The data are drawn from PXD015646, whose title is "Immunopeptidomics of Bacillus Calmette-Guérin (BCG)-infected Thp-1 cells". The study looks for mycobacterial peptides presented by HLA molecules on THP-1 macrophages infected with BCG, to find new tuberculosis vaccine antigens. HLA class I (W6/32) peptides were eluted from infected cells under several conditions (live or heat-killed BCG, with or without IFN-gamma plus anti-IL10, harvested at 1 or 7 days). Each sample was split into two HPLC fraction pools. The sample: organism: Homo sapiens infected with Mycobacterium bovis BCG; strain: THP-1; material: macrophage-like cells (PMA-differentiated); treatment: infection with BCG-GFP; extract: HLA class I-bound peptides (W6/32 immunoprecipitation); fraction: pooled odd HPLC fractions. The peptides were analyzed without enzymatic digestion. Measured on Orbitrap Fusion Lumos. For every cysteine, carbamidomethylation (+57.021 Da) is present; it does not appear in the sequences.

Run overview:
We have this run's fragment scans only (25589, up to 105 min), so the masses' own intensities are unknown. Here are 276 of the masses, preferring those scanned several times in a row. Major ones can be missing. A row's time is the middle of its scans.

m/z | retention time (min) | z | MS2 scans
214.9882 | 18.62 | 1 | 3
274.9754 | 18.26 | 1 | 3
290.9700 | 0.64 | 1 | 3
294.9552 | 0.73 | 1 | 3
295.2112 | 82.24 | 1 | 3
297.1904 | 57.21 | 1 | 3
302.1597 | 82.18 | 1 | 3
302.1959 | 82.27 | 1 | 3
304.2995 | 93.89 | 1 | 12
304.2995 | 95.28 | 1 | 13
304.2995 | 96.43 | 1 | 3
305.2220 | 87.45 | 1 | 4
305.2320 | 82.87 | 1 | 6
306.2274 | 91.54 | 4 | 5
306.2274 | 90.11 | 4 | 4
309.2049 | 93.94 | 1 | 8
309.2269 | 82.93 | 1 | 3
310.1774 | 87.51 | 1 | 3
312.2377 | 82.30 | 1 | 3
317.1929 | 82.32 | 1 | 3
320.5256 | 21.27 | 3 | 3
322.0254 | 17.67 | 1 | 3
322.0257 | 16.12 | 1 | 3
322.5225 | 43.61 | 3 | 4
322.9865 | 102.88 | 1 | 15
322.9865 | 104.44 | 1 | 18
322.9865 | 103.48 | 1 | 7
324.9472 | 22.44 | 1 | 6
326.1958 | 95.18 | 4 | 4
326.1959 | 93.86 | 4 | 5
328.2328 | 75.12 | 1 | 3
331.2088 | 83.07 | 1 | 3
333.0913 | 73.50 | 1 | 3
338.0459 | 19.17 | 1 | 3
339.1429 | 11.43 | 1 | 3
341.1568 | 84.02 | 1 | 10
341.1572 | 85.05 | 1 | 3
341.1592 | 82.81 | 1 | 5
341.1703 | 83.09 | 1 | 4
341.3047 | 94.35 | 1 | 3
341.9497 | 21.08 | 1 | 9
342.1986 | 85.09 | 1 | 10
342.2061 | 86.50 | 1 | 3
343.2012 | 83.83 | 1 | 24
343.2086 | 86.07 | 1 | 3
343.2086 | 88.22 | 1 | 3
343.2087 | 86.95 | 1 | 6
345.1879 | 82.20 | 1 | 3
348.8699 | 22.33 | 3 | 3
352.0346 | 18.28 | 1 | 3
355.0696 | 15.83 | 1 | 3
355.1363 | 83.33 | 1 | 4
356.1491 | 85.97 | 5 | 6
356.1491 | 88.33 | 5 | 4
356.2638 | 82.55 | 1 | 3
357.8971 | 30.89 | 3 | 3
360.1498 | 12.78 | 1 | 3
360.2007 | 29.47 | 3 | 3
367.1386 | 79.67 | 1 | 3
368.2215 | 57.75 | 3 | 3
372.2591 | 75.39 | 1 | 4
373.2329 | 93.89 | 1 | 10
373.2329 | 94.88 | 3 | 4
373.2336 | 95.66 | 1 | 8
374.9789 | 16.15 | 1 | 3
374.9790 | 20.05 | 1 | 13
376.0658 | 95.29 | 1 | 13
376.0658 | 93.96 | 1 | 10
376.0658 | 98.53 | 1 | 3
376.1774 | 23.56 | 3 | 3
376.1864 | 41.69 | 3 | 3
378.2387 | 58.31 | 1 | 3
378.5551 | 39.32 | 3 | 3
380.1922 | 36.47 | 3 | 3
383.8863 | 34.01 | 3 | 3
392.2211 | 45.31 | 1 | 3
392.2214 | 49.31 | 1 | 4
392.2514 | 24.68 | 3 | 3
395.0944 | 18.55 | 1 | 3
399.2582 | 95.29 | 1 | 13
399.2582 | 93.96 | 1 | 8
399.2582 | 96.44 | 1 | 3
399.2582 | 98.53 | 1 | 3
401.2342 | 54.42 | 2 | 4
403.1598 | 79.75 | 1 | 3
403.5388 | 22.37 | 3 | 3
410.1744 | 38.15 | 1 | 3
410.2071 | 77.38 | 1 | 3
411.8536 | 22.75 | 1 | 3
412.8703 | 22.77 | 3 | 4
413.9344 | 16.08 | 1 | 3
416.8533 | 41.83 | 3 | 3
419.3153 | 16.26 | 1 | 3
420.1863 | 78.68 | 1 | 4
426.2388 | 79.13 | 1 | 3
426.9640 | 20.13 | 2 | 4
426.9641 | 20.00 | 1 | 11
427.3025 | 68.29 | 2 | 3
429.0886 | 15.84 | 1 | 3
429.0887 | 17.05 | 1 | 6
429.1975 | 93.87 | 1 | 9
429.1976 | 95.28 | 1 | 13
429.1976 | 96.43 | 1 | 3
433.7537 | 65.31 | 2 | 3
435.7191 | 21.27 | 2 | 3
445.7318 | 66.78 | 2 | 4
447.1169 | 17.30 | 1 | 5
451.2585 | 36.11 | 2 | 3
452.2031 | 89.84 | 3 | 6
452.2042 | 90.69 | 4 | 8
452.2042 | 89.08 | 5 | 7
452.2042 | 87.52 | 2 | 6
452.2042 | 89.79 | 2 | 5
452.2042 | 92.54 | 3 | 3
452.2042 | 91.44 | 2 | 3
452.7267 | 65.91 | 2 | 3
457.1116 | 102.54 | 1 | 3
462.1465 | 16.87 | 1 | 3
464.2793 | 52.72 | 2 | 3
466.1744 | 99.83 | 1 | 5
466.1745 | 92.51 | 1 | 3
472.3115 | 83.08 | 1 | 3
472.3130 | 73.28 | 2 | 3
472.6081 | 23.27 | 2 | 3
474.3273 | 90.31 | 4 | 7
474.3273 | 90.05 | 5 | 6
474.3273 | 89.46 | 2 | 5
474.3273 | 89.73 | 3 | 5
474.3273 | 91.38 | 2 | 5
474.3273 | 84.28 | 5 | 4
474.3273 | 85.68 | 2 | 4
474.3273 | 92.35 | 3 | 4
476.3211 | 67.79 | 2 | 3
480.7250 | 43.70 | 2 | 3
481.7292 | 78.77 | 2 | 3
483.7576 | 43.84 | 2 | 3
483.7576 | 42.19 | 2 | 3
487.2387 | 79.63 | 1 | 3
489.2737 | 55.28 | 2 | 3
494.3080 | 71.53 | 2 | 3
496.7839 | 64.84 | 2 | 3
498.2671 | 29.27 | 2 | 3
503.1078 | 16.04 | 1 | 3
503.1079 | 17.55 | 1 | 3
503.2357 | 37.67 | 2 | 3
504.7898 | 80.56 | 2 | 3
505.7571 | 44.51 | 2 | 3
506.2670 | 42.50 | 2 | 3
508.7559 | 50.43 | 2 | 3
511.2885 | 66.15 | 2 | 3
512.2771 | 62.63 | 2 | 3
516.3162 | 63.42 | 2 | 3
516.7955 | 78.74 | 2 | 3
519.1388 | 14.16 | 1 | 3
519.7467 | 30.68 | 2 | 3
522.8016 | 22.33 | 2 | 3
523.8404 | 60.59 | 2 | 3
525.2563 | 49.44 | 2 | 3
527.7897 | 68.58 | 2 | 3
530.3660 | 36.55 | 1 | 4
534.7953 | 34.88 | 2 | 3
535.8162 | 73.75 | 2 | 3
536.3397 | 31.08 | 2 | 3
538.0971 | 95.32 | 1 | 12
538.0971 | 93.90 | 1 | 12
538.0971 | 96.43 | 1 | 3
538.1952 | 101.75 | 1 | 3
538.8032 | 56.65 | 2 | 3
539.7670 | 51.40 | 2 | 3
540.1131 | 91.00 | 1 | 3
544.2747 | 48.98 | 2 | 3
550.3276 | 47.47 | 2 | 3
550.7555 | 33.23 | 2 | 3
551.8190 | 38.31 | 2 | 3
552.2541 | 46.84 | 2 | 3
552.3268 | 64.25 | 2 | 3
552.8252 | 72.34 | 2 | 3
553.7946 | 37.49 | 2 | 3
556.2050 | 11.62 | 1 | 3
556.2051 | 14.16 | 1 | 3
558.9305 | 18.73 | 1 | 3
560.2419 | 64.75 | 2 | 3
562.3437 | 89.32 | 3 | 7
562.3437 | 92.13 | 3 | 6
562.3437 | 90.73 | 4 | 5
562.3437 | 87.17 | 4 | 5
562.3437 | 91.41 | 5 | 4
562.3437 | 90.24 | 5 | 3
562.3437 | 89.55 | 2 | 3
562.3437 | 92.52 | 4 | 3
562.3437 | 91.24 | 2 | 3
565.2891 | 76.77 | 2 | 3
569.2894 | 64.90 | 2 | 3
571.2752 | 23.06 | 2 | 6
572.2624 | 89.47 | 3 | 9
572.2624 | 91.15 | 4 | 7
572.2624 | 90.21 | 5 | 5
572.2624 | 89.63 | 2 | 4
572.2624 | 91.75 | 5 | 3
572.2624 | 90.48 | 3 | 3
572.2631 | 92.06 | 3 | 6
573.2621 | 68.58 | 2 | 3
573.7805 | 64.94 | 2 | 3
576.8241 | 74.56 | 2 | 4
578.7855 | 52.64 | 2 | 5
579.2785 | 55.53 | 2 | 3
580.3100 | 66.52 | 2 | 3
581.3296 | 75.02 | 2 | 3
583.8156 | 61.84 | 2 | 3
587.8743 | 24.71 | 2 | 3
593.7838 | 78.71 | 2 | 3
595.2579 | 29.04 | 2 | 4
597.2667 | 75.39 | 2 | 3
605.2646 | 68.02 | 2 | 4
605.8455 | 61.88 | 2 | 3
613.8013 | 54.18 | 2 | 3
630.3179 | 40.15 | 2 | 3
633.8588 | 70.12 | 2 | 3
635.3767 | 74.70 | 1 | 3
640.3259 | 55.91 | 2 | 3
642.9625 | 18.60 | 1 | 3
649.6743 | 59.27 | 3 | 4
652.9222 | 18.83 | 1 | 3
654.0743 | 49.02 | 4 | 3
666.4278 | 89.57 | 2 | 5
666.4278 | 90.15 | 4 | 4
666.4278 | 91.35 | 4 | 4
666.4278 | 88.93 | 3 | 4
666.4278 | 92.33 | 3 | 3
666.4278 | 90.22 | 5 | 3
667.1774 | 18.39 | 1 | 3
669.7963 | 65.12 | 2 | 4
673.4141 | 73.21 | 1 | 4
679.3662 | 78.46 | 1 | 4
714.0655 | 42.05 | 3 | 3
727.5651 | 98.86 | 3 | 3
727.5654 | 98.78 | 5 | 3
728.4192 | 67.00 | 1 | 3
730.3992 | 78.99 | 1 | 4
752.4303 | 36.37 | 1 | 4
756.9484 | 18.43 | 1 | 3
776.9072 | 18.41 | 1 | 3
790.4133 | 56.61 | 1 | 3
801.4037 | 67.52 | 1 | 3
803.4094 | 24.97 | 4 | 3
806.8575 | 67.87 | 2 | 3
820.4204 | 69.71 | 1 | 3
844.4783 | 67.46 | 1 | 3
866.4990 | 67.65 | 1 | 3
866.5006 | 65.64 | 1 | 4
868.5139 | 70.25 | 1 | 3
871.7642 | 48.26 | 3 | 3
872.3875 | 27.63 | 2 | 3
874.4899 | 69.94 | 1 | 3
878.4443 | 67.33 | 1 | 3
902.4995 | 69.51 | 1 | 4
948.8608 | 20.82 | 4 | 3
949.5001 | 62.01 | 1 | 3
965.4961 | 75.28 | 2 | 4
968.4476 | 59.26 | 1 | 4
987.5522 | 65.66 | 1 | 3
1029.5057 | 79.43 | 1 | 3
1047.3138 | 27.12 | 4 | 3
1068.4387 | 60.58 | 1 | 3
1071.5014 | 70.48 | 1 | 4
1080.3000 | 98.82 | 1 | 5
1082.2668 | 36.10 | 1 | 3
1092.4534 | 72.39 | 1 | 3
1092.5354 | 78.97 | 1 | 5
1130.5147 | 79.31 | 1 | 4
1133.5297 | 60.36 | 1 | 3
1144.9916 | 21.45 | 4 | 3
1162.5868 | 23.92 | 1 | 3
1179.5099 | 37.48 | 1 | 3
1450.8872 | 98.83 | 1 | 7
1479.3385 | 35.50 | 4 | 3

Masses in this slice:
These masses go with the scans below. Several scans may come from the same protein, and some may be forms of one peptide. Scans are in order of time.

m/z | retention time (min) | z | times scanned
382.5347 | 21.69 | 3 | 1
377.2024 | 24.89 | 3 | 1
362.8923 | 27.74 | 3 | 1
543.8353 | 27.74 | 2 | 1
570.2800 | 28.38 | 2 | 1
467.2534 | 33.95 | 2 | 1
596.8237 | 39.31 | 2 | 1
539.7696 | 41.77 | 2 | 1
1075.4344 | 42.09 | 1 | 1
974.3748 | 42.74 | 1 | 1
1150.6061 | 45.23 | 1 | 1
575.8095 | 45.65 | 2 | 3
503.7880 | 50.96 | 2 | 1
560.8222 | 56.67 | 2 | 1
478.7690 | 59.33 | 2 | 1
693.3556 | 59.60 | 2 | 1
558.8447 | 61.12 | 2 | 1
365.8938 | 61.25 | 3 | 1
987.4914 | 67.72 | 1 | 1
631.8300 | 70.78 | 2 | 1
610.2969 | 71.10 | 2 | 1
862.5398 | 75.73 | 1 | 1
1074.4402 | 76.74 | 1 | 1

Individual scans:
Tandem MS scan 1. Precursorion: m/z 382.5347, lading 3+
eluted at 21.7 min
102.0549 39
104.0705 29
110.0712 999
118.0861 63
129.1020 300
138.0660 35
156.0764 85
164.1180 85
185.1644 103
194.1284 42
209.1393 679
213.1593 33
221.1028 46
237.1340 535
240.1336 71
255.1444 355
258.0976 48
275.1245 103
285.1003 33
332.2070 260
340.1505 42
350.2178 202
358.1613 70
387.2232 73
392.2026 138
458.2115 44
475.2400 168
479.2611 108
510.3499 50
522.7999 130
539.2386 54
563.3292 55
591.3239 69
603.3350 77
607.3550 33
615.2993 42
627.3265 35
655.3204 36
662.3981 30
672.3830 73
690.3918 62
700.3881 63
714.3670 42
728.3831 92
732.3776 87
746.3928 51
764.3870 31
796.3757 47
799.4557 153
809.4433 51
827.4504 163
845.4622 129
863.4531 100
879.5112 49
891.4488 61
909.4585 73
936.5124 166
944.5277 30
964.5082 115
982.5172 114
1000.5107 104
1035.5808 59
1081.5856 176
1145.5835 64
Identified fragments:
- imm(E), 102.05
- imm(H), 110.07
- y1, 118.09
- VI-CO internal, 185.16
- a2, 209.14
- VI internal, 213.16
- b2, 237.13
- b4²⁺, 240.13
- y2, 255.14
- HH internal, 275.12
- M(ox)H internal, 285.10
- b3-H2O, 332.21
- b3, 350.22
- y3, 392.20
- y4-CH4SO, 475.24
- b4, 479.26
- y4, 539.24
- y5-CH4SO, 603.34
- b5, 607.36
- b6-CH4SO, 690.39
- y6-CH4SO, 732.38
- y6, 796.38
- b7-CH4SO, 827.45
- y7-CH4SO, 845.46
- a7, 863.45
- b7, 891.45
- y7, 909.46
- y8-CH4SO, 944.53
- b8-CH4SO, 964.51
- precursor, 1145.58
Proposed peptide: HVIEKM(ox)HHV
Certainty: confident
Source protein: Interferon-induced helicase C domain-containing protein 1 (IFIH1, Q9BYX4, Homo sapiens)

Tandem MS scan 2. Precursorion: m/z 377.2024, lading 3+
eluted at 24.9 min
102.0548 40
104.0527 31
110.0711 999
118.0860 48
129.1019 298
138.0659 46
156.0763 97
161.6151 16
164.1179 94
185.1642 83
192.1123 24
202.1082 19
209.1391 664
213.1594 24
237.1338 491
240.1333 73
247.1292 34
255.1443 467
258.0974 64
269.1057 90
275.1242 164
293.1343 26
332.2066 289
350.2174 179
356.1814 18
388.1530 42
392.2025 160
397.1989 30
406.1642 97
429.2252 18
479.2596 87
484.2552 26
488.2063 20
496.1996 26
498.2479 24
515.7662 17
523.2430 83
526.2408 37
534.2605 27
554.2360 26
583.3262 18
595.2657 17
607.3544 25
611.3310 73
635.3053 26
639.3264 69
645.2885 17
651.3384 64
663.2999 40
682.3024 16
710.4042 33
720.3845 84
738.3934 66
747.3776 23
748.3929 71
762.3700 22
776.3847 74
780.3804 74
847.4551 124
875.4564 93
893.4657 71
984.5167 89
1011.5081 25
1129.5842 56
Against scan 1, this peptide measures about 16.00 Da lighter. The peaks in common include scan 1's b2, b3, b4, b4²⁺, b5, y1, y2 and y3. Moved by the same mass: that scan's b7 to 875.46, y4 to 523.24, y6 to 780.38, y7 to 893.47.
Identified fragments:
- imm(E), 102.05
- imm(M), 104.05
- imm(H), 110.07
- y1, 118.09
- VI-CO internal, 185.16
- a2, 209.14
- VI internal, 213.16
- b2, 237.13
- b4²⁺, 240.13
- HH-CO internal, 247.13
- y2, 255.14
- MH internal, 269.11
- HH internal, 275.12
- b3-H2O, 332.21
- b3, 350.22
- y3, 392.20
- KMH internal, 397.20
- MHH internal, 406.16
- b7-H2O²⁺, 429.23
- b4, 479.26
- b8-NH3²⁺, 498.25
- y4, 523.24
- EKMH internal, 526.24
- KMHH internal, 534.26
- b5, 607.35
- y5, 651.34
- a6, 710.40
- b6-H2O, 720.38
- b6, 738.39
- y6-H2O, 762.37
- y6, 780.38
- a7, 847.46
- b7, 875.46
- y7, 893.47
- precursor, 1129.58
Proposed peptide: HVIEKMHHV
Certainty: confident
Source protein: Interferon-induced helicase C domain-containing protein 1 (IFIH1, Q9BYX4, Homo sapiens)

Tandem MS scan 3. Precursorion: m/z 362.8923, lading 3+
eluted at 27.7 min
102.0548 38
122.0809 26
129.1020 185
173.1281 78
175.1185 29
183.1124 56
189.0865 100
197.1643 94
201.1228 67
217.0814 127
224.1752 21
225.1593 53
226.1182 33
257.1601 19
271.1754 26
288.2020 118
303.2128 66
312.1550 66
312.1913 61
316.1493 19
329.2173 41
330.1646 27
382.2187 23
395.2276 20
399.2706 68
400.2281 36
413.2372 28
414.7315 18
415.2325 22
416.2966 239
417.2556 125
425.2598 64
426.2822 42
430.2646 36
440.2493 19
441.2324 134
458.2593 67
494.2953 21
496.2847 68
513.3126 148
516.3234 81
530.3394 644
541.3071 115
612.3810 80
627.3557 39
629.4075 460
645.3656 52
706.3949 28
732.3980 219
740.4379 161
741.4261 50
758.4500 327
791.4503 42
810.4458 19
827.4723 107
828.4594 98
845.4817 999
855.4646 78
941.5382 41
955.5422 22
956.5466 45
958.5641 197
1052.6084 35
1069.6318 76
Identified fragments:
- imm(E), 102.05
- LS-CO internal, 173.13
- LS-H2O internal, 183.11
- SE-CO internal, 189.09
- LS internal, 201.12
- SE internal, 217.08
- b2-H2O, 224.18
- b2-NH3, 225.16
- y4-NH3²⁺, 257.16
- y2-NH3, 271.18
- y2, 288.20
- LSE-H2O internal, 312.16
- b3-NH3, 312.19
- SEV internal, 316.15
- b3, 329.22
- LSE internal, 330.16
- y3-NH3, 399.27
- y7-NH3²⁺, 414.73
- y3, 416.30
- a4, 430.26
- b4-H2O, 440.25
- b4-NH3, 441.23
- b4, 458.26
- y4-NH3, 513.31
- y4, 530.34
- y5-NH3, 612.38
- y5, 629.41
- y6-H2O, 740.44
- y6-NH3, 741.43
- y6, 758.45
- y7-H2O, 827.47
- y7-NH3, 828.46
- y7, 845.48
- y8-NH3, 941.54
- y8, 958.56
Proposed peptide: KLSEVNKRL
Certainty: confident
Source protein: NFATC2-interacting protein (NFATC2IP, Q8NCF5, Homo sapiens)

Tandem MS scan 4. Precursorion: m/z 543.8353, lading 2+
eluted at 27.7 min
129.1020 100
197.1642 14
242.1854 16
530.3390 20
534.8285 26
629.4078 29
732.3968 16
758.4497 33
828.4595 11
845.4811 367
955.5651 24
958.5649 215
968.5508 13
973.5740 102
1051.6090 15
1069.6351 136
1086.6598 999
The same neutral mass as scan 3, in a different charge state and at about the same time. Shared peaks include that scan's y4, y5, y6, y7 and y8.
Identified fragments:
- b2, 242.19
- y4, 530.34
- precursor-H2O²⁺, 534.83
- y5, 629.41
- y6, 758.45
- y7-NH3, 828.46
- y7, 845.48
- b8, 955.57
- y8, 958.56
- precursor, 1086.66
Proposed peptide: KLSEVNKRL
Certainty: confident
Source protein: NFATC2-interacting protein (NFATC2IP, Q8NCF5, Homo sapiens)

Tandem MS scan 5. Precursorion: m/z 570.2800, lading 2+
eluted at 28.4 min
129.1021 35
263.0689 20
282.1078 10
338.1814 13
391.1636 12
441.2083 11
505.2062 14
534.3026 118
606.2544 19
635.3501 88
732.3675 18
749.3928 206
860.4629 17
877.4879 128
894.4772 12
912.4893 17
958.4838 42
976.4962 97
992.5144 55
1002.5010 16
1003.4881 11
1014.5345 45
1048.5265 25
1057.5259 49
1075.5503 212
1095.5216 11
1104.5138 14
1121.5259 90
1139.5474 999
Identified fragments:
- b2, 263.07
- y2, 338.18
- b3, 391.16
- b4-CH4SO, 441.21
- b4, 505.21
- y4, 534.30
- b5, 606.25
- y5, 635.35
- y6-NH3, 732.37
- y6, 749.39
- y7-NH3, 860.46
- y7, 877.49
- b8-CH4SO, 894.48
- b8, 958.48
- y8, 992.51
- precursor, 1139.55
Proposed peptide: M(ox)DKNTPVRY
Certainty: confident
Source protein: Eukaryotic translation initiation factor 3 subunit M (EIF3M, Q7L2H7, Homo sapiens)

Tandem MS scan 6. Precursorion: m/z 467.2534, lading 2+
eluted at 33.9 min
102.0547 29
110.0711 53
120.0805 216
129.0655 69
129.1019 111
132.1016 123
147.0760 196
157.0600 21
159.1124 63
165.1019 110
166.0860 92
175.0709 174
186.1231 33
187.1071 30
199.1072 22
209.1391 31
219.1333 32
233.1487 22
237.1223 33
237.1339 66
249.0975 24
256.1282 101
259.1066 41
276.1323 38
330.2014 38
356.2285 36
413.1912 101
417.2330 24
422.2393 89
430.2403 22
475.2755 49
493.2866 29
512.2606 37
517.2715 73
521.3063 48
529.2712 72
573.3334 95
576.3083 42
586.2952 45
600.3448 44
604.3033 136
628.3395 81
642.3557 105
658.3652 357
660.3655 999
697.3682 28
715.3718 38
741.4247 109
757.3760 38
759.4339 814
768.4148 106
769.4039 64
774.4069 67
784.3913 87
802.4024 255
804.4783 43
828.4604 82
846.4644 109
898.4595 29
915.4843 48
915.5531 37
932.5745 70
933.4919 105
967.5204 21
Identified fragments:
- y1, 132.10
- a2, 147.08
- b2-H2O, 157.06
- SV-CO internal, 159.11
- b2, 175.07
- SV internal, 187.11
- PT internal, 199.11
- y2, 219.13
- b3-H2O, 256.13
- b4, 430.24
- a6, 600.34
- b6, 628.34
- y6-H2O, 642.36
- y6, 660.37
- b7, 715.37
- y7-H2O, 741.42
- y7, 759.43
- a8, 774.41
- b8-H2O, 784.39
- b8, 802.40
- y8-H2O, 828.46
- y8, 846.46
- precursor, 933.49
Proposed peptide: SSVRPTSSL
Certainty: confident
Source protein: Uncharacterized protein (ERS007657_01491, A0A0U0R027, Mycobacterium tuberculosis)

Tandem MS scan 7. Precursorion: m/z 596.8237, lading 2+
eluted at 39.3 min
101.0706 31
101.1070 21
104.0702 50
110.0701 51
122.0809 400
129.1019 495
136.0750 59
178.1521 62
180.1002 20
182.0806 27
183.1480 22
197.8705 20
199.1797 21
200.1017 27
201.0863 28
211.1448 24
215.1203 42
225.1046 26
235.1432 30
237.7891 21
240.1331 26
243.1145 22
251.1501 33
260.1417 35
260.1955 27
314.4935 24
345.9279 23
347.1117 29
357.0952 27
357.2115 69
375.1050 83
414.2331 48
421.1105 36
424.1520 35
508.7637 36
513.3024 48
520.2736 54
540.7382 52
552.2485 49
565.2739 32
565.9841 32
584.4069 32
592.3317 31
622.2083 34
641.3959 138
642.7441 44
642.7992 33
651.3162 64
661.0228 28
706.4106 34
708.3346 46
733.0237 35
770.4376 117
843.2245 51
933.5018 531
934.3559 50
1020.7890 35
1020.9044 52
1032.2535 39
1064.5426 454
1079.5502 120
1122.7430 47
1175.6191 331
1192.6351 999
Identified fragments:
- imm(Q), 101.07
- a1, 101.11
- imm(Y), 136.08
- b2-NH3, 243.11
- b2, 260.14
- y3, 357.21
- y4, 414.23
- MYE internal, 424.15
- y5, 513.30
- YEKV internal, 520.27
- b4, 552.25
- y6, 641.40
- y7, 770.44
- y9, 1064.54
- precursor, 1192.64
Proposed peptide: KMYEKVGPQL
Certainty: confident
Source protein: ATPase MORC2 (MORC2, Q9Y6X9, Homo sapiens)

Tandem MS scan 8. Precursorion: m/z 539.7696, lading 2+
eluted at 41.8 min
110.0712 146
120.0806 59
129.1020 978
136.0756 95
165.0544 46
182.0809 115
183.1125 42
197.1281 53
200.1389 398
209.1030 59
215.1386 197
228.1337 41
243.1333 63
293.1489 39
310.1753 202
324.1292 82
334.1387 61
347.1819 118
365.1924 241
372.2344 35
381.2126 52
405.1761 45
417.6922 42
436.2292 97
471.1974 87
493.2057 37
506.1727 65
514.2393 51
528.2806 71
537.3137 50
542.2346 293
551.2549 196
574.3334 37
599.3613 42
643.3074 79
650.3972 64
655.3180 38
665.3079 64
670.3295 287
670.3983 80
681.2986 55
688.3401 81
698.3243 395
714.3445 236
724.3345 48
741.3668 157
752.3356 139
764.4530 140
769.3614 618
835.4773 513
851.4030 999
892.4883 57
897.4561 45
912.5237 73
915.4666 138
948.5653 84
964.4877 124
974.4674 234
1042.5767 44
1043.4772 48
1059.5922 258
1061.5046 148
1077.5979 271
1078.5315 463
Identified fragments:
- imm(H), 110.07
- imm(F), 120.08
- imm(Y), 136.08
- y1, 182.08
- a2, 200.14
- HA internal, 209.10
- b2, 228.13
- y2-NH3, 293.15
- y2, 310.18
- HAD internal, 324.13
- ADF internal, 334.14
- b3-H2O, 347.18
- b3, 365.19
- y3, 381.21
- ADFA internal, 405.18
- y7-NH3²⁺, 417.69
- b4, 436.23
- HADF internal, 471.20
- y4, 528.28
- b5, 551.25
- y5, 643.31
- a6, 670.33
- b6-NH3, 681.30
- b6, 698.32
- y6, 714.34
- a7, 741.37
- b7-NH3, 752.34
- b7, 769.36
- y7, 851.40
- b8, 897.46
- y8, 964.49
- precursor, 1078.53
Proposed peptide: NLHADFAKY
Certainty: confident
Source protein: Dedicator of cytokinesis protein 10 (DOCK10, Q96BY6, Homo sapiens)
Looks chimeric with: ELANIRSKF [z=2] - b2 243.13, y4 537.31, y5 650.40, y7 835.48, b8 912.52, y8 948.57

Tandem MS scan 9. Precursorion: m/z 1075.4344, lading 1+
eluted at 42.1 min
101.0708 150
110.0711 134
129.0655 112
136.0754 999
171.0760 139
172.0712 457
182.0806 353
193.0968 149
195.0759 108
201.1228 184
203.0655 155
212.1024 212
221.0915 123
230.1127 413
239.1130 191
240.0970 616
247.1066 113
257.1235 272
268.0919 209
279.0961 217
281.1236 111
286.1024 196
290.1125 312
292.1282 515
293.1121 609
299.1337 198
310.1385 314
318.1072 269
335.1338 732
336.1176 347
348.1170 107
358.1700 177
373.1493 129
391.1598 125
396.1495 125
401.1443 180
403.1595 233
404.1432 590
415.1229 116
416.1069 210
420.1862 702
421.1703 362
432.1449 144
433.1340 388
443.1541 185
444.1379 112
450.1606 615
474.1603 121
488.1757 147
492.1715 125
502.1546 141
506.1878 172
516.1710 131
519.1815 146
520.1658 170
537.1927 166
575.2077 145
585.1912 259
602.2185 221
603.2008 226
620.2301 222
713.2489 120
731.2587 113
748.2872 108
Identified fragments:
- imm(Q), 101.07
- imm(Y), 136.08
- b2, 172.07
- y1, 182.08
- y2-H2O, 292.13
- y2, 310.14
- b3, 335.13
- GYD internal, 336.12
- TQQ internal, 358.17
- y3-H2O, 420.19
- b4-NH3, 433.13
- b4, 450.16
- b5-H2O, 519.18
- b5-NH3, 520.17
- b5, 537.19
- b6-H2O, 620.23
- b7-H2O, 748.29
Proposed peptide: NGYDSTQQY
Certainty: confident
Source protein: Probable ATP-dependent RNA helicase DDX5 (DDX5, P17844, Homo sapiens)

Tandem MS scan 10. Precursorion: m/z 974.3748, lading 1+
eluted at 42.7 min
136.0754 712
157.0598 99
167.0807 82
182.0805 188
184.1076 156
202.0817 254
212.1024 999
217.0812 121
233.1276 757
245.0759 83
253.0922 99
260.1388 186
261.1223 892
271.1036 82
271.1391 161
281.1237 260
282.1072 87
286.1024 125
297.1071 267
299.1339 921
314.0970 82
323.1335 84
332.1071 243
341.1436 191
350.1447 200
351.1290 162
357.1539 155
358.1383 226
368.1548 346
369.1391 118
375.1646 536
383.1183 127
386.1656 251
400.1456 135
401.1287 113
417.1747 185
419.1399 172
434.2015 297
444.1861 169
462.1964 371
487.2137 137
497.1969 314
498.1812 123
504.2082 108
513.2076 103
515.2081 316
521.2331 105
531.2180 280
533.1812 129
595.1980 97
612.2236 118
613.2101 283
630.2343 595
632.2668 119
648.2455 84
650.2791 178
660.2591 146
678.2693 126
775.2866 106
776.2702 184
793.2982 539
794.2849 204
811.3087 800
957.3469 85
Identified fragments:
- imm(Y), 136.08
- y1, 182.08
- a2, 233.13
- b2, 261.12
- PNS-H2O internal, 281.12
- y2, 297.11
- PNS internal, 299.13
- SED-H2O internal, 314.10
- SED internal, 332.11
- b3, 375.16
- PNSS internal, 386.17
- SSED internal, 419.14
- a4, 434.20
- b4-H2O, 444.19
- b4, 462.20
- PNSSE internal, 515.21
- b5-H2O, 531.22
- PNSSED internal, 630.23
- a6, 650.28
- b6-H2O, 660.26
- b6, 678.27
- b7-H2O, 775.29
- b7-NH3, 776.27
- b7, 793.30
- y7-NH3, 794.28
- y7, 811.31
- precursor-NH3, 957.35
Proposed peptide: YPNSSEDY
Certainty: confident
Source protein: Probable ATP-dependent RNA helicase DDX5 (DDX5, P17844, Homo sapiens) (or a close relative)

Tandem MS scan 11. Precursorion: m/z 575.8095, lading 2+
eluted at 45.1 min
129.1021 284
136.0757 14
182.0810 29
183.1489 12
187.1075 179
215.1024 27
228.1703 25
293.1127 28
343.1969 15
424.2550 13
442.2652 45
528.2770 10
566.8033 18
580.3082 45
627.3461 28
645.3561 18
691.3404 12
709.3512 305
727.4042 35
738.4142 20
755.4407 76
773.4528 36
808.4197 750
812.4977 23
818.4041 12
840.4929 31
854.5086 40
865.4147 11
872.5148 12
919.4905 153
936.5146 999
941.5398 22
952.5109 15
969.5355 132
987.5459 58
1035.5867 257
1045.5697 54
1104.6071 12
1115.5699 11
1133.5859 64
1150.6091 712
Identified fragments:
- imm(Y), 136.08
- y1, 182.08
- a2, 187.11
- b2, 215.10
- VK internal, 228.17
- y2-H2O, 293.11
- b3, 343.20
- b4-H2O, 424.26
- b4, 442.27
- ERIE internal, 528.28
- precursor-H2O²⁺, 566.80
- y4, 580.31
- y5-H2O, 691.34
- y5, 709.35
- b6, 727.40
- y6, 808.42
- a7, 812.50
- b7, 840.49
- y7-NH3, 919.49
- y7, 936.51
- a8, 941.54
- b8-NH3, 952.51
- b8, 969.54
- y8, 1035.59
- precursor, 1150.61
Proposed peptide: DVKVERIEY
Certainty: confident
Source protein: Vacuolar protein sorting-associated protein 29 (VPS29, Q9UBQ0, Homo sapiens)

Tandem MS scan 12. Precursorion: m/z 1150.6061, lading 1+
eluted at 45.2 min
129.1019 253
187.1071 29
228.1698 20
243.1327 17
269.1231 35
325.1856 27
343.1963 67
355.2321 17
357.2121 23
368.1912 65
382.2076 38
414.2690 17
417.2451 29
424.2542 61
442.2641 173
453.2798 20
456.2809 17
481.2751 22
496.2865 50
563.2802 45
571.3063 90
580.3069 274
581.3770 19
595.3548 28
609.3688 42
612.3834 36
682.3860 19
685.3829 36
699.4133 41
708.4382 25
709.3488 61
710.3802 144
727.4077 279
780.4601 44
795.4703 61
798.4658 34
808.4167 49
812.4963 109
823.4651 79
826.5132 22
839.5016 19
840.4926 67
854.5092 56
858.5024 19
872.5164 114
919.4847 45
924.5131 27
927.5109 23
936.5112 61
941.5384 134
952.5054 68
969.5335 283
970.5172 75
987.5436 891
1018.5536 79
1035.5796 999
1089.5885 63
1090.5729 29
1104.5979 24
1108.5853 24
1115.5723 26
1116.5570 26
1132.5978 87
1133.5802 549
Same neutral mass as scan 11, in a different charge state and at about the same time. Shared peaks include that scan's b6, b7, b8, y4, y5, y6, y7 and y8.
Identified fragments:
- a2, 187.11
- VK internal, 228.17
- IE internal, 243.13
- b3, 343.20
- KVE internal, 357.21
- a4, 414.27
- b4-H2O, 424.25
- b4, 442.26
- VKVE internal, 456.28
- y4-NH3, 563.28
- b5, 571.31
- y4, 580.31
- a6, 699.41
- y5, 709.35
- b6-NH3, 710.38
- b6, 727.41
- y6, 808.42
- a7, 812.50
- b7-NH3, 823.47
- b7, 840.49
- y7-NH3, 919.48
- y7, 936.51
- a8, 941.54
- b8-NH3, 952.51
- b8, 969.53
- y8-NH3, 1018.55
- y8, 1035.58
- precursor-H2O, 1132.60
- precursor-NH3, 1133.58
Proposed peptide: DVKVERIEY
Certainty: confident
Source protein: Vacuolar protein sorting-associated protein 29 (VPS29, Q9UBQ0, Homo sapiens)

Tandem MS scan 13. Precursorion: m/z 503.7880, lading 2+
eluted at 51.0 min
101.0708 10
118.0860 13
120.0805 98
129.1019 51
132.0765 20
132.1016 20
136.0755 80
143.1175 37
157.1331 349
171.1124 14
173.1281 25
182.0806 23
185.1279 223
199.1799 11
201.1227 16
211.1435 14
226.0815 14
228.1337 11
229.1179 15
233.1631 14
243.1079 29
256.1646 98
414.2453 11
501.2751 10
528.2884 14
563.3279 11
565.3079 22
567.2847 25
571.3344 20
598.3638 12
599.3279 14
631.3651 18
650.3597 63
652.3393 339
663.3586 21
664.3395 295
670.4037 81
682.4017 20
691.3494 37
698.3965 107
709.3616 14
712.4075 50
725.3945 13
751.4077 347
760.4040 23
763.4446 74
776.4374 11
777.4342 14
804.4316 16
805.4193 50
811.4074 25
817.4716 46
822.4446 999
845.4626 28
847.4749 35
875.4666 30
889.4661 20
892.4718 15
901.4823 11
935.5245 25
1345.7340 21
Identified fragments:
- y1, 132.10
- imm(Y), 136.08
- AV-CO internal, 143.12
- a2, 157.13
- AV internal, 171.11
- b2, 185.13
- b3, 256.16
- AVSR internal, 414.25
- y4, 565.31
- b6, 598.36
- y5, 652.34
- b7, 712.41
- y6, 751.41
- y7-H2O, 804.43
- y7-NH3, 805.42
- y7, 822.44
- a8, 847.47
- b8, 875.47
- y8, 935.52
Proposed peptide: ALAVSRNYL
Certainty: confident
Source protein: V-type proton ATPase subunit B, brain isoform (ATP6V1B2, P21281, Homo sapiens)

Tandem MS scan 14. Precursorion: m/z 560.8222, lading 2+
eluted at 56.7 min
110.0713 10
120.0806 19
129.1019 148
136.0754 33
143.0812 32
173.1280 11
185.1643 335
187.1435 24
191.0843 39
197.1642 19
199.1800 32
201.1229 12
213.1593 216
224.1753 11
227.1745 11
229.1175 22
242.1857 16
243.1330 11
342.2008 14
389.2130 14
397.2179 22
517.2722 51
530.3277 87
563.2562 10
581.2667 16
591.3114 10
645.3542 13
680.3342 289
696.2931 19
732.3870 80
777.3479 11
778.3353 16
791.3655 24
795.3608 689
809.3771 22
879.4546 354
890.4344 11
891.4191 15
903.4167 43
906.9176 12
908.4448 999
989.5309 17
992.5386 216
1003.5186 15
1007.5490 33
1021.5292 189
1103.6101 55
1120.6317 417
Identified fragments:
- imm(F), 120.08
- b2-H2O, 224.18
- b2, 242.19
- y2-H2O, 243.13
- y4, 530.33
- b5, 591.31
- y5, 645.35
- y6, 732.39
- y7, 879.45
- b8, 989.53
- y8, 992.54
- precursor, 1120.63
Proposed peptide: KLFSDLREI
Certainty: confident
Source protein: Serine/threonine-protein kinase TAO2 (TAOK2, Q9UL54, Homo sapiens)

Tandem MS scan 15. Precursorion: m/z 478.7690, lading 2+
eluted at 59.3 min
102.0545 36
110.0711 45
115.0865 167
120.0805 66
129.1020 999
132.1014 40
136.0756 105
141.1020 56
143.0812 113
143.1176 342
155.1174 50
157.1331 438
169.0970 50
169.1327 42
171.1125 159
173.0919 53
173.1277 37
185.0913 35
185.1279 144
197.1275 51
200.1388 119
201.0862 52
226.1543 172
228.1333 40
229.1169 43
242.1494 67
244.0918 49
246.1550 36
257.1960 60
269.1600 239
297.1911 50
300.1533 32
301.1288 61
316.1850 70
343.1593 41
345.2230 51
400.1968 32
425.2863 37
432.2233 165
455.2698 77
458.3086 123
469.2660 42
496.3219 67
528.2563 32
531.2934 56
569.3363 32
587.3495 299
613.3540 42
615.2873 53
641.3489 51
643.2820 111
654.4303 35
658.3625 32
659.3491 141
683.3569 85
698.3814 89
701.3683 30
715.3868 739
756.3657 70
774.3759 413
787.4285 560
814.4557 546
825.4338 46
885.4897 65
Identified fragments:
- a2, 115.09
- y1, 132.10
- b2, 143.08
- AVG internal, 228.13
- b3, 242.15
- y3, 316.19
- b5, 455.27
- a6, 613.35
- b6, 641.35
- y5, 658.36
- y6, 715.39
- y7, 814.46
- b8, 825.43
- y8, 885.49
Proposed peptide: AAVGRWPSL
Certainty: confident
Source protein: Lysosomal-trafficking regulator (LYST, Q99698, Homo sapiens)

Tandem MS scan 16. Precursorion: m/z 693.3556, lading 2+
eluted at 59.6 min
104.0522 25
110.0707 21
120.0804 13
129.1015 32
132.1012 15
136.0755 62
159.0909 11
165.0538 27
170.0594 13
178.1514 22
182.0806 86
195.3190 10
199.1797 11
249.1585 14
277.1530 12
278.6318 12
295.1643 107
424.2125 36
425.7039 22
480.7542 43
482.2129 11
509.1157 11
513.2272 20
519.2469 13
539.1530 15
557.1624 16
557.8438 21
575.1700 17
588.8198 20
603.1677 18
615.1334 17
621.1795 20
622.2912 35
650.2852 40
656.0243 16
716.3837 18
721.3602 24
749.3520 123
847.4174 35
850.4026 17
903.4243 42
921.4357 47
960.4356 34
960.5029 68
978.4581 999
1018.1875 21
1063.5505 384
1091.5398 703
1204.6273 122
Identified fragments:
- imm(M), 104.05
- imm(H), 110.07
- imm(F), 120.08
- imm(Y), 136.08
- y1, 182.08
- y2-H2O, 277.15
- y2, 295.16
- b7²⁺, 425.70
- b4, 513.23
- PFHH internal, 519.25
- a5, 622.29
- b5, 650.29
- a6, 721.36
- b6, 749.35
- b7, 850.40
- b8-H2O, 903.42
- b8, 921.44
- b9, 978.46
- a10, 1063.55
- b10, 1091.54
- b11, 1204.63
Proposed peptide: MPFHHVTAGLLY
Certainty: confident
Source protein: Calcium-binding protein 8 (CALN1, Q9BXU9, Homo sapiens)

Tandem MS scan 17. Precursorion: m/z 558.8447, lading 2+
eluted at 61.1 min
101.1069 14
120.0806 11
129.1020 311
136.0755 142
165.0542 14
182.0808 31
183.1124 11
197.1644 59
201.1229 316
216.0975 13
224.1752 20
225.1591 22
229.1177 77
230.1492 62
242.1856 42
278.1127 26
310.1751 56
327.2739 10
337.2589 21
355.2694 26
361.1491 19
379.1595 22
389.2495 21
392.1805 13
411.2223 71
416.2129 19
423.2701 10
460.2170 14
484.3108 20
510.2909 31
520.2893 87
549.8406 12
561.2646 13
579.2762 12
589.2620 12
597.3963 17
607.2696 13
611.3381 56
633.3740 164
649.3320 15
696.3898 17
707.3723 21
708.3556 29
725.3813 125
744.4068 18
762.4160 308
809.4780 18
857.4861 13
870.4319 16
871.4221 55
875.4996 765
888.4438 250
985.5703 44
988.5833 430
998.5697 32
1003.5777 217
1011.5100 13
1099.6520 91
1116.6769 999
Identified fragments:
- a1, 101.11
- b2-H2O, 224.18
- b2-NH3, 225.16
- b2, 242.19
- a3, 327.27
- b3-H2O, 337.26
- b3, 355.27
- y3, 389.25
- b4, 484.31
- y4, 520.29
- precursor-H2O²⁺, 549.84
- b5, 597.40
- y5, 633.37
- y6-H2O, 744.41
- y6, 762.42
- y7-H2O, 857.49
- y7, 875.50
- y8, 988.58
- precursor, 1116.68
Proposed peptide: KLLEIMTRI
Certainty: confident
Source protein: Interferon-induced helicase C domain-containing protein 1 (IFIH1, Q9BYX4, Homo sapiens)
Looks chimeric with: DLYNTVTKY [z=2] - y1 182.08, b2 229.12, y2 310.18, b3 392.18, y3 411.22, y4 510.29, b5 607.27, y5 611.34, y6 725.38, y7 888.44

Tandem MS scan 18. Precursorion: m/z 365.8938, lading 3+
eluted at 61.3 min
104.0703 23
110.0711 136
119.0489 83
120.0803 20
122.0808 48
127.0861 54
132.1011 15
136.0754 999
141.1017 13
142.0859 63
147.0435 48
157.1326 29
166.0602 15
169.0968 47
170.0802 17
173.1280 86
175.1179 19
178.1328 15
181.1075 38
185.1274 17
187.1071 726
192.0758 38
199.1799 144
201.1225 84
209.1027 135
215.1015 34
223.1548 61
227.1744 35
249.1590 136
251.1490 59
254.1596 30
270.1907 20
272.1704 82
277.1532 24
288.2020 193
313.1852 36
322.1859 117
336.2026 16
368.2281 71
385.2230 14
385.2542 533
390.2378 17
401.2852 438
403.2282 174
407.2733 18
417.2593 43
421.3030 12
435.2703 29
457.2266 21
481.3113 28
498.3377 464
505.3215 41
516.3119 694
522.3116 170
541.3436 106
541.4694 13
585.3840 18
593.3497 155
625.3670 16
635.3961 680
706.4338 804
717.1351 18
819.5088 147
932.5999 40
Identified fragments:
- imm(H), 110.07
- y1, 132.10
- imm(Y), 136.08
- IA-CO internal, 157.13
- AH-CO internal, 181.11
- IA internal, 185.13
- LI-CO internal, 199.18
- AH internal, 209.10
- HL-CO internal, 223.15
- LI internal, 227.17
- a2, 249.16
- HL internal, 251.15
- PR internal, 254.16
- y2-H2O, 270.19
- b2, 277.15
- y2, 288.20
- IAH internal, 322.19
- y3-NH3, 368.23
- y3, 385.25
- b3, 390.24
- LIAH internal, 435.27
- y4-NH3, 481.31
- y4, 498.34
- y5, 635.40
- y6, 706.43
- y7, 819.51
- y8, 932.60
Proposed peptide: YLIAHLPRL
Certainty: confident
Source protein: Tubulin-specific chaperone E (TBCE, Q15813, Homo sapiens)

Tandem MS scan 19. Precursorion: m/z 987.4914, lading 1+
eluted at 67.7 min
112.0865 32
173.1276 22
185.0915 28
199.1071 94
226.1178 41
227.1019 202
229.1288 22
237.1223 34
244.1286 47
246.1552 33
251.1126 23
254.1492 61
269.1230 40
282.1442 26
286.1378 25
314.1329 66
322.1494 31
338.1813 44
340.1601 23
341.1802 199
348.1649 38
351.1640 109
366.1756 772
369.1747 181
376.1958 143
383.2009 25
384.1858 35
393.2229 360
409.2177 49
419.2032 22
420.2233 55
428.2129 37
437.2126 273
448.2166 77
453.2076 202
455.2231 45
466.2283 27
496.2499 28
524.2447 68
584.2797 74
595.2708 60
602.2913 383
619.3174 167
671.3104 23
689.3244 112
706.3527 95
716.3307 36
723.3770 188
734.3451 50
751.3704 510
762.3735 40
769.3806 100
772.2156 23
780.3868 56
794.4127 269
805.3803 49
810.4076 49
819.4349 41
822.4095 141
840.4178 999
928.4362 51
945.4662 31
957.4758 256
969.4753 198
Identified fragments:
- imm(R-NH3), 112.09
- y2, 237.12
- a3, 254.15
- b3, 282.14
- SPE internal, 314.13
- a4, 341.18
- b4-H2O, 351.16
- b4, 369.17
- PER internal, 383.20
- y3, 393.22
- b5-H2O, 448.22
- b5, 466.23
- b6, 595.27
- y5-NH3, 602.29
- y5, 619.32
- y6-NH3, 689.32
- y6, 706.35
- a7, 723.38
- b7-NH3, 734.35
- b7, 751.37
- a8, 794.41
- b8-NH3, 805.38
- y7, 819.43
- b8, 822.41
- precursor-H2O, 969.48
Proposed peptide: (pyro)-QGISPERAF
Certainty: confident
Source protein: Dolichyl-diphosphooligosaccharide--protein glycosyltransferase subunit DAD1 (DAD1, P61803, Homo sapiens)

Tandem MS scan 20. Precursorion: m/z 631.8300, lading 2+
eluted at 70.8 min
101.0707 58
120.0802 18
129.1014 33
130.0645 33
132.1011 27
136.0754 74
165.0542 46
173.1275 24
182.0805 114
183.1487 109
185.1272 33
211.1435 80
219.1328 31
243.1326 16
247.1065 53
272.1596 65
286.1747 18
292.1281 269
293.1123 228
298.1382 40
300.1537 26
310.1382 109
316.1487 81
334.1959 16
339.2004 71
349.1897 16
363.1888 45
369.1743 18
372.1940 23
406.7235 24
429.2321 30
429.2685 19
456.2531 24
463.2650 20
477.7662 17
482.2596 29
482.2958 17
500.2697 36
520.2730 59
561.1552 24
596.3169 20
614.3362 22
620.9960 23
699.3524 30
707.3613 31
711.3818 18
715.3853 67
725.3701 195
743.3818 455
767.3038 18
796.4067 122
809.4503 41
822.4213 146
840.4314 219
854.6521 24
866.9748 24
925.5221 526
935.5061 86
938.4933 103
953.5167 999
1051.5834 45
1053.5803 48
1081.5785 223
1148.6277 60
Identified fragments:
- imm(Q), 101.07
- imm(Y), 136.08
- y1, 182.08
- PI-CO internal, 183.15
- PI internal, 211.14
- a3, 272.16
- y2-H2O, 292.13
- y2-NH3, 293.11
- b3, 300.15
- y2, 310.14
- PIQ internal, 339.20
- b6-H2O²⁺, 363.19
- b6²⁺, 372.19
- b4, 456.25
- y7²⁺, 482.26
- y4, 520.27
- a6, 715.39
- b6-H2O, 725.37
- b6, 743.38
- b7-H2O, 822.42
- b7, 840.43
- a8, 925.52
- b8-H2O, 935.51
- b8, 953.52
- a9, 1053.58
- b9, 1081.58
Proposed peptide: EGIRWTPIQY
Certainty: confident
Source protein: Unconventional myosin-If (MYO1F, O00160, Homo sapiens)

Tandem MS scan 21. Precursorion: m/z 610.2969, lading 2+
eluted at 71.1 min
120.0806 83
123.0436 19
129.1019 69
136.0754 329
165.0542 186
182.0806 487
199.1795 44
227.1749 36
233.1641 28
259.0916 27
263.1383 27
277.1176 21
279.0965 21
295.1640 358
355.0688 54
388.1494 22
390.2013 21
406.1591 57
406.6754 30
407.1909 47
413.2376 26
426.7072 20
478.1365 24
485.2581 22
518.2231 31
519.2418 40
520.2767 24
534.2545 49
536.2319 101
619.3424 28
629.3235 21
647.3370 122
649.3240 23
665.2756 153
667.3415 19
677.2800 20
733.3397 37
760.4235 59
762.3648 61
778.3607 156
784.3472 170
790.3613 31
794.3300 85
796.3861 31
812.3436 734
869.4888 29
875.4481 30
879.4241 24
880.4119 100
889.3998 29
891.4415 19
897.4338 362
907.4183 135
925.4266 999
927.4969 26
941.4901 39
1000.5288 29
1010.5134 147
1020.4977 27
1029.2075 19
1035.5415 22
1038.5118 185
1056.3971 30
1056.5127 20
Identified fragments:
- imm(F), 120.08
- imm(Y), 136.08
- y1, 182.08
- IL-CO internal, 199.18
- IL internal, 227.17
- EE internal, 259.09
- EF internal, 277.12
- b2, 279.10
- y2, 295.16
- EEF-H2O internal, 388.15
- EFI internal, 390.20
- EEF internal, 406.16
- b6²⁺, 406.68
- b3, 407.19
- b4-H2O, 518.22
- EEFI internal, 519.24
- KEEF internal, 534.25
- b4, 536.23
- b5, 665.28
- a6, 784.35
- b6-H2O, 794.33
- b6, 812.34
- a7, 897.43
- b7-H2O, 907.42
- b7, 925.43
- y7, 941.49
- a8, 1010.51
- b8-H2O, 1020.50
- b8, 1038.51
- y8, 1056.51
Proposed peptide: YDKEEFILY
Certainty: confident
Source protein: Transmembrane protein 70, mitochondrial (TMEM70, Q9BUB7, Homo sapiens)

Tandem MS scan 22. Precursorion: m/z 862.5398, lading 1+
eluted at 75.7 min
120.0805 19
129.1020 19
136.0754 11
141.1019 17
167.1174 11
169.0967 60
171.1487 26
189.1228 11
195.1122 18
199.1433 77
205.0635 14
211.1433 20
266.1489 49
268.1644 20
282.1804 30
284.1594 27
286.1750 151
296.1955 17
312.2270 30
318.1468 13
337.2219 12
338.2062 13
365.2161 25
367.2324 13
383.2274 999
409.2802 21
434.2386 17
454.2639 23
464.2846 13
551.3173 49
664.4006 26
Identified fragments:
- PA-CO internal, 141.10
- PP-CO internal, 167.12
- PA internal, 169.10
- a2, 171.15
- y2, 189.12
- PP internal, 195.11
- b2, 199.14
- LP internal, 211.14
- PAP internal, 266.15
- y3-H2O, 268.16
- LPA internal, 282.18
- y3, 286.18
- b3, 312.23
- y4-H2O, 365.22
- y4, 383.23
- b4, 409.28
- PAPPA internal, 434.24
- y5, 454.26
- y6, 551.32
- y7, 664.40
Proposed peptide: VVLPAPPAV
Certainty: confident
Source protein: Ran-binding protein 9 (RANBP9, Q96S59, Homo sapiens)

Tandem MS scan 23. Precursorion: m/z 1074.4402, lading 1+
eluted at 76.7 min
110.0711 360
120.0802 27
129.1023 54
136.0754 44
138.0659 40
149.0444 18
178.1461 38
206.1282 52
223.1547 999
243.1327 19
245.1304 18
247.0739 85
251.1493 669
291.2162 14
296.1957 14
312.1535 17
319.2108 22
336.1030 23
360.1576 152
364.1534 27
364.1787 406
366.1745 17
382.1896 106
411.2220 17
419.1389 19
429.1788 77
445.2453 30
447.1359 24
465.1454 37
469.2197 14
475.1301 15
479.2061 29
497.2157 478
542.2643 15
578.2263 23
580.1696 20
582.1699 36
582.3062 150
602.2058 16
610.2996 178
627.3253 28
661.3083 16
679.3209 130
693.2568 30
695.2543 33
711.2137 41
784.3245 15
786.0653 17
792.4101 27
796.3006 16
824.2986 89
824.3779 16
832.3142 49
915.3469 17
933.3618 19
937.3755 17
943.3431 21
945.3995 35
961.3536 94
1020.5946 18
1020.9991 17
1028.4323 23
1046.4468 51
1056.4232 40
Identified fragments:
- imm(H), 110.07
- a2, 223.15
- y2-H2O, 243.13
- MD internal, 247.07
- b2, 251.15
- b3, 382.19
- SDDE internal, 447.14
- a4, 469.22
- b4-H2O, 479.21
- b4, 497.22
- y5, 578.23
- y6, 693.26
- y7, 824.30
- a8, 915.35
- b8, 943.34
- y8, 961.35
- precursor-H2O, 1056.42
Proposed peptide: LHMDSDDEI
Certainty: confident
Source protein: Centrosome and spindle pole-associated protein 1 (CSPP1, Q1MSJ5, Homo sapiens)

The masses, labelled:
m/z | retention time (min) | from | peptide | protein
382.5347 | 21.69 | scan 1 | HVIEKM(ox)HHV | IFIH1
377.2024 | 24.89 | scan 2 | HVIEKMHHV | IFIH1
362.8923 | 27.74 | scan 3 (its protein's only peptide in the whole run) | KLSEVNKRL | NFATC2IP (rests on one peptide)
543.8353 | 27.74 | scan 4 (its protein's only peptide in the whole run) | KLSEVNKRL | NFATC2IP (rests on one peptide)
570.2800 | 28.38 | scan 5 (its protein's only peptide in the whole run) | M(ox)DKNTPVRY | EIF3M (rests on one peptide)
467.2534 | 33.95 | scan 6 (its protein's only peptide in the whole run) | SSVRPTSSL | Uncharacterized protein (A0A0U0R027) (rests on one peptide)
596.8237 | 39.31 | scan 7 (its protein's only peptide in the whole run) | KMYEKVGPQL | MORC2 (rests on one peptide)
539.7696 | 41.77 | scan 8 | NLHADFAKY | DOCK10
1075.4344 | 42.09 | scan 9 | NGYDSTQQY | DDX5
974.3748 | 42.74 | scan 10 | YPNSSEDY | DDX5 (or a close relative)
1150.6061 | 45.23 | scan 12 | DVKVERIEY | VPS29
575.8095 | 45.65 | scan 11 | DVKVERIEY | VPS29
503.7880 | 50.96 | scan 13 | ALAVSRNYL | ATP6V1B2
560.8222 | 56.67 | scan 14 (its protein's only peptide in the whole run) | KLFSDLREI | TAOK2 (rests on one peptide)
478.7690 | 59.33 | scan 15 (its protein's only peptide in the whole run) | AAVGRWPSL | LYST (rests on one peptide)
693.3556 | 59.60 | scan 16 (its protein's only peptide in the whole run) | MPFHHVTAGLLY | CALN1 (rests on one peptide)
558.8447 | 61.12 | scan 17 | KLLEIMTRI | IFIH1
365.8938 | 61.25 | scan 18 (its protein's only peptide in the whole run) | YLIAHLPRL | TBCE (rests on one peptide)
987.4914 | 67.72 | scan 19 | (pyro)-QGISPERAF | DAD1
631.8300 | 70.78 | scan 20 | EGIRWTPIQY | MYO1F
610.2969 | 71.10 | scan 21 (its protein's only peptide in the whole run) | YDKEEFILY | TMEM70 (rests on one peptide)
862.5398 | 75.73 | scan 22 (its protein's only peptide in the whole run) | VVLPAPPAV | RANBP9 (rests on one peptide)
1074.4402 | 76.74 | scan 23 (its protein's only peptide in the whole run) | LHMDSDDEI | CSPP1 (rests on one peptide)

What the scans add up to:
- Scans 1, 2 and 17: 2 peptides of Interferon-induced helicase C domain-containing protein 1 (IFIH1, Q9BYX4, Homo sapiens). These scans cover residues 553-561 and 921-929 of its 1025 residues.
- Scans 9 and 10: 2 peptides of Probable ATP-dependent RNA helicase DDX5 (DDX5, P17844, Homo sapiens). These scans cover residues 418-425 and 569-577 of its 614 residues. 1 of the peptides could also come from a close relative.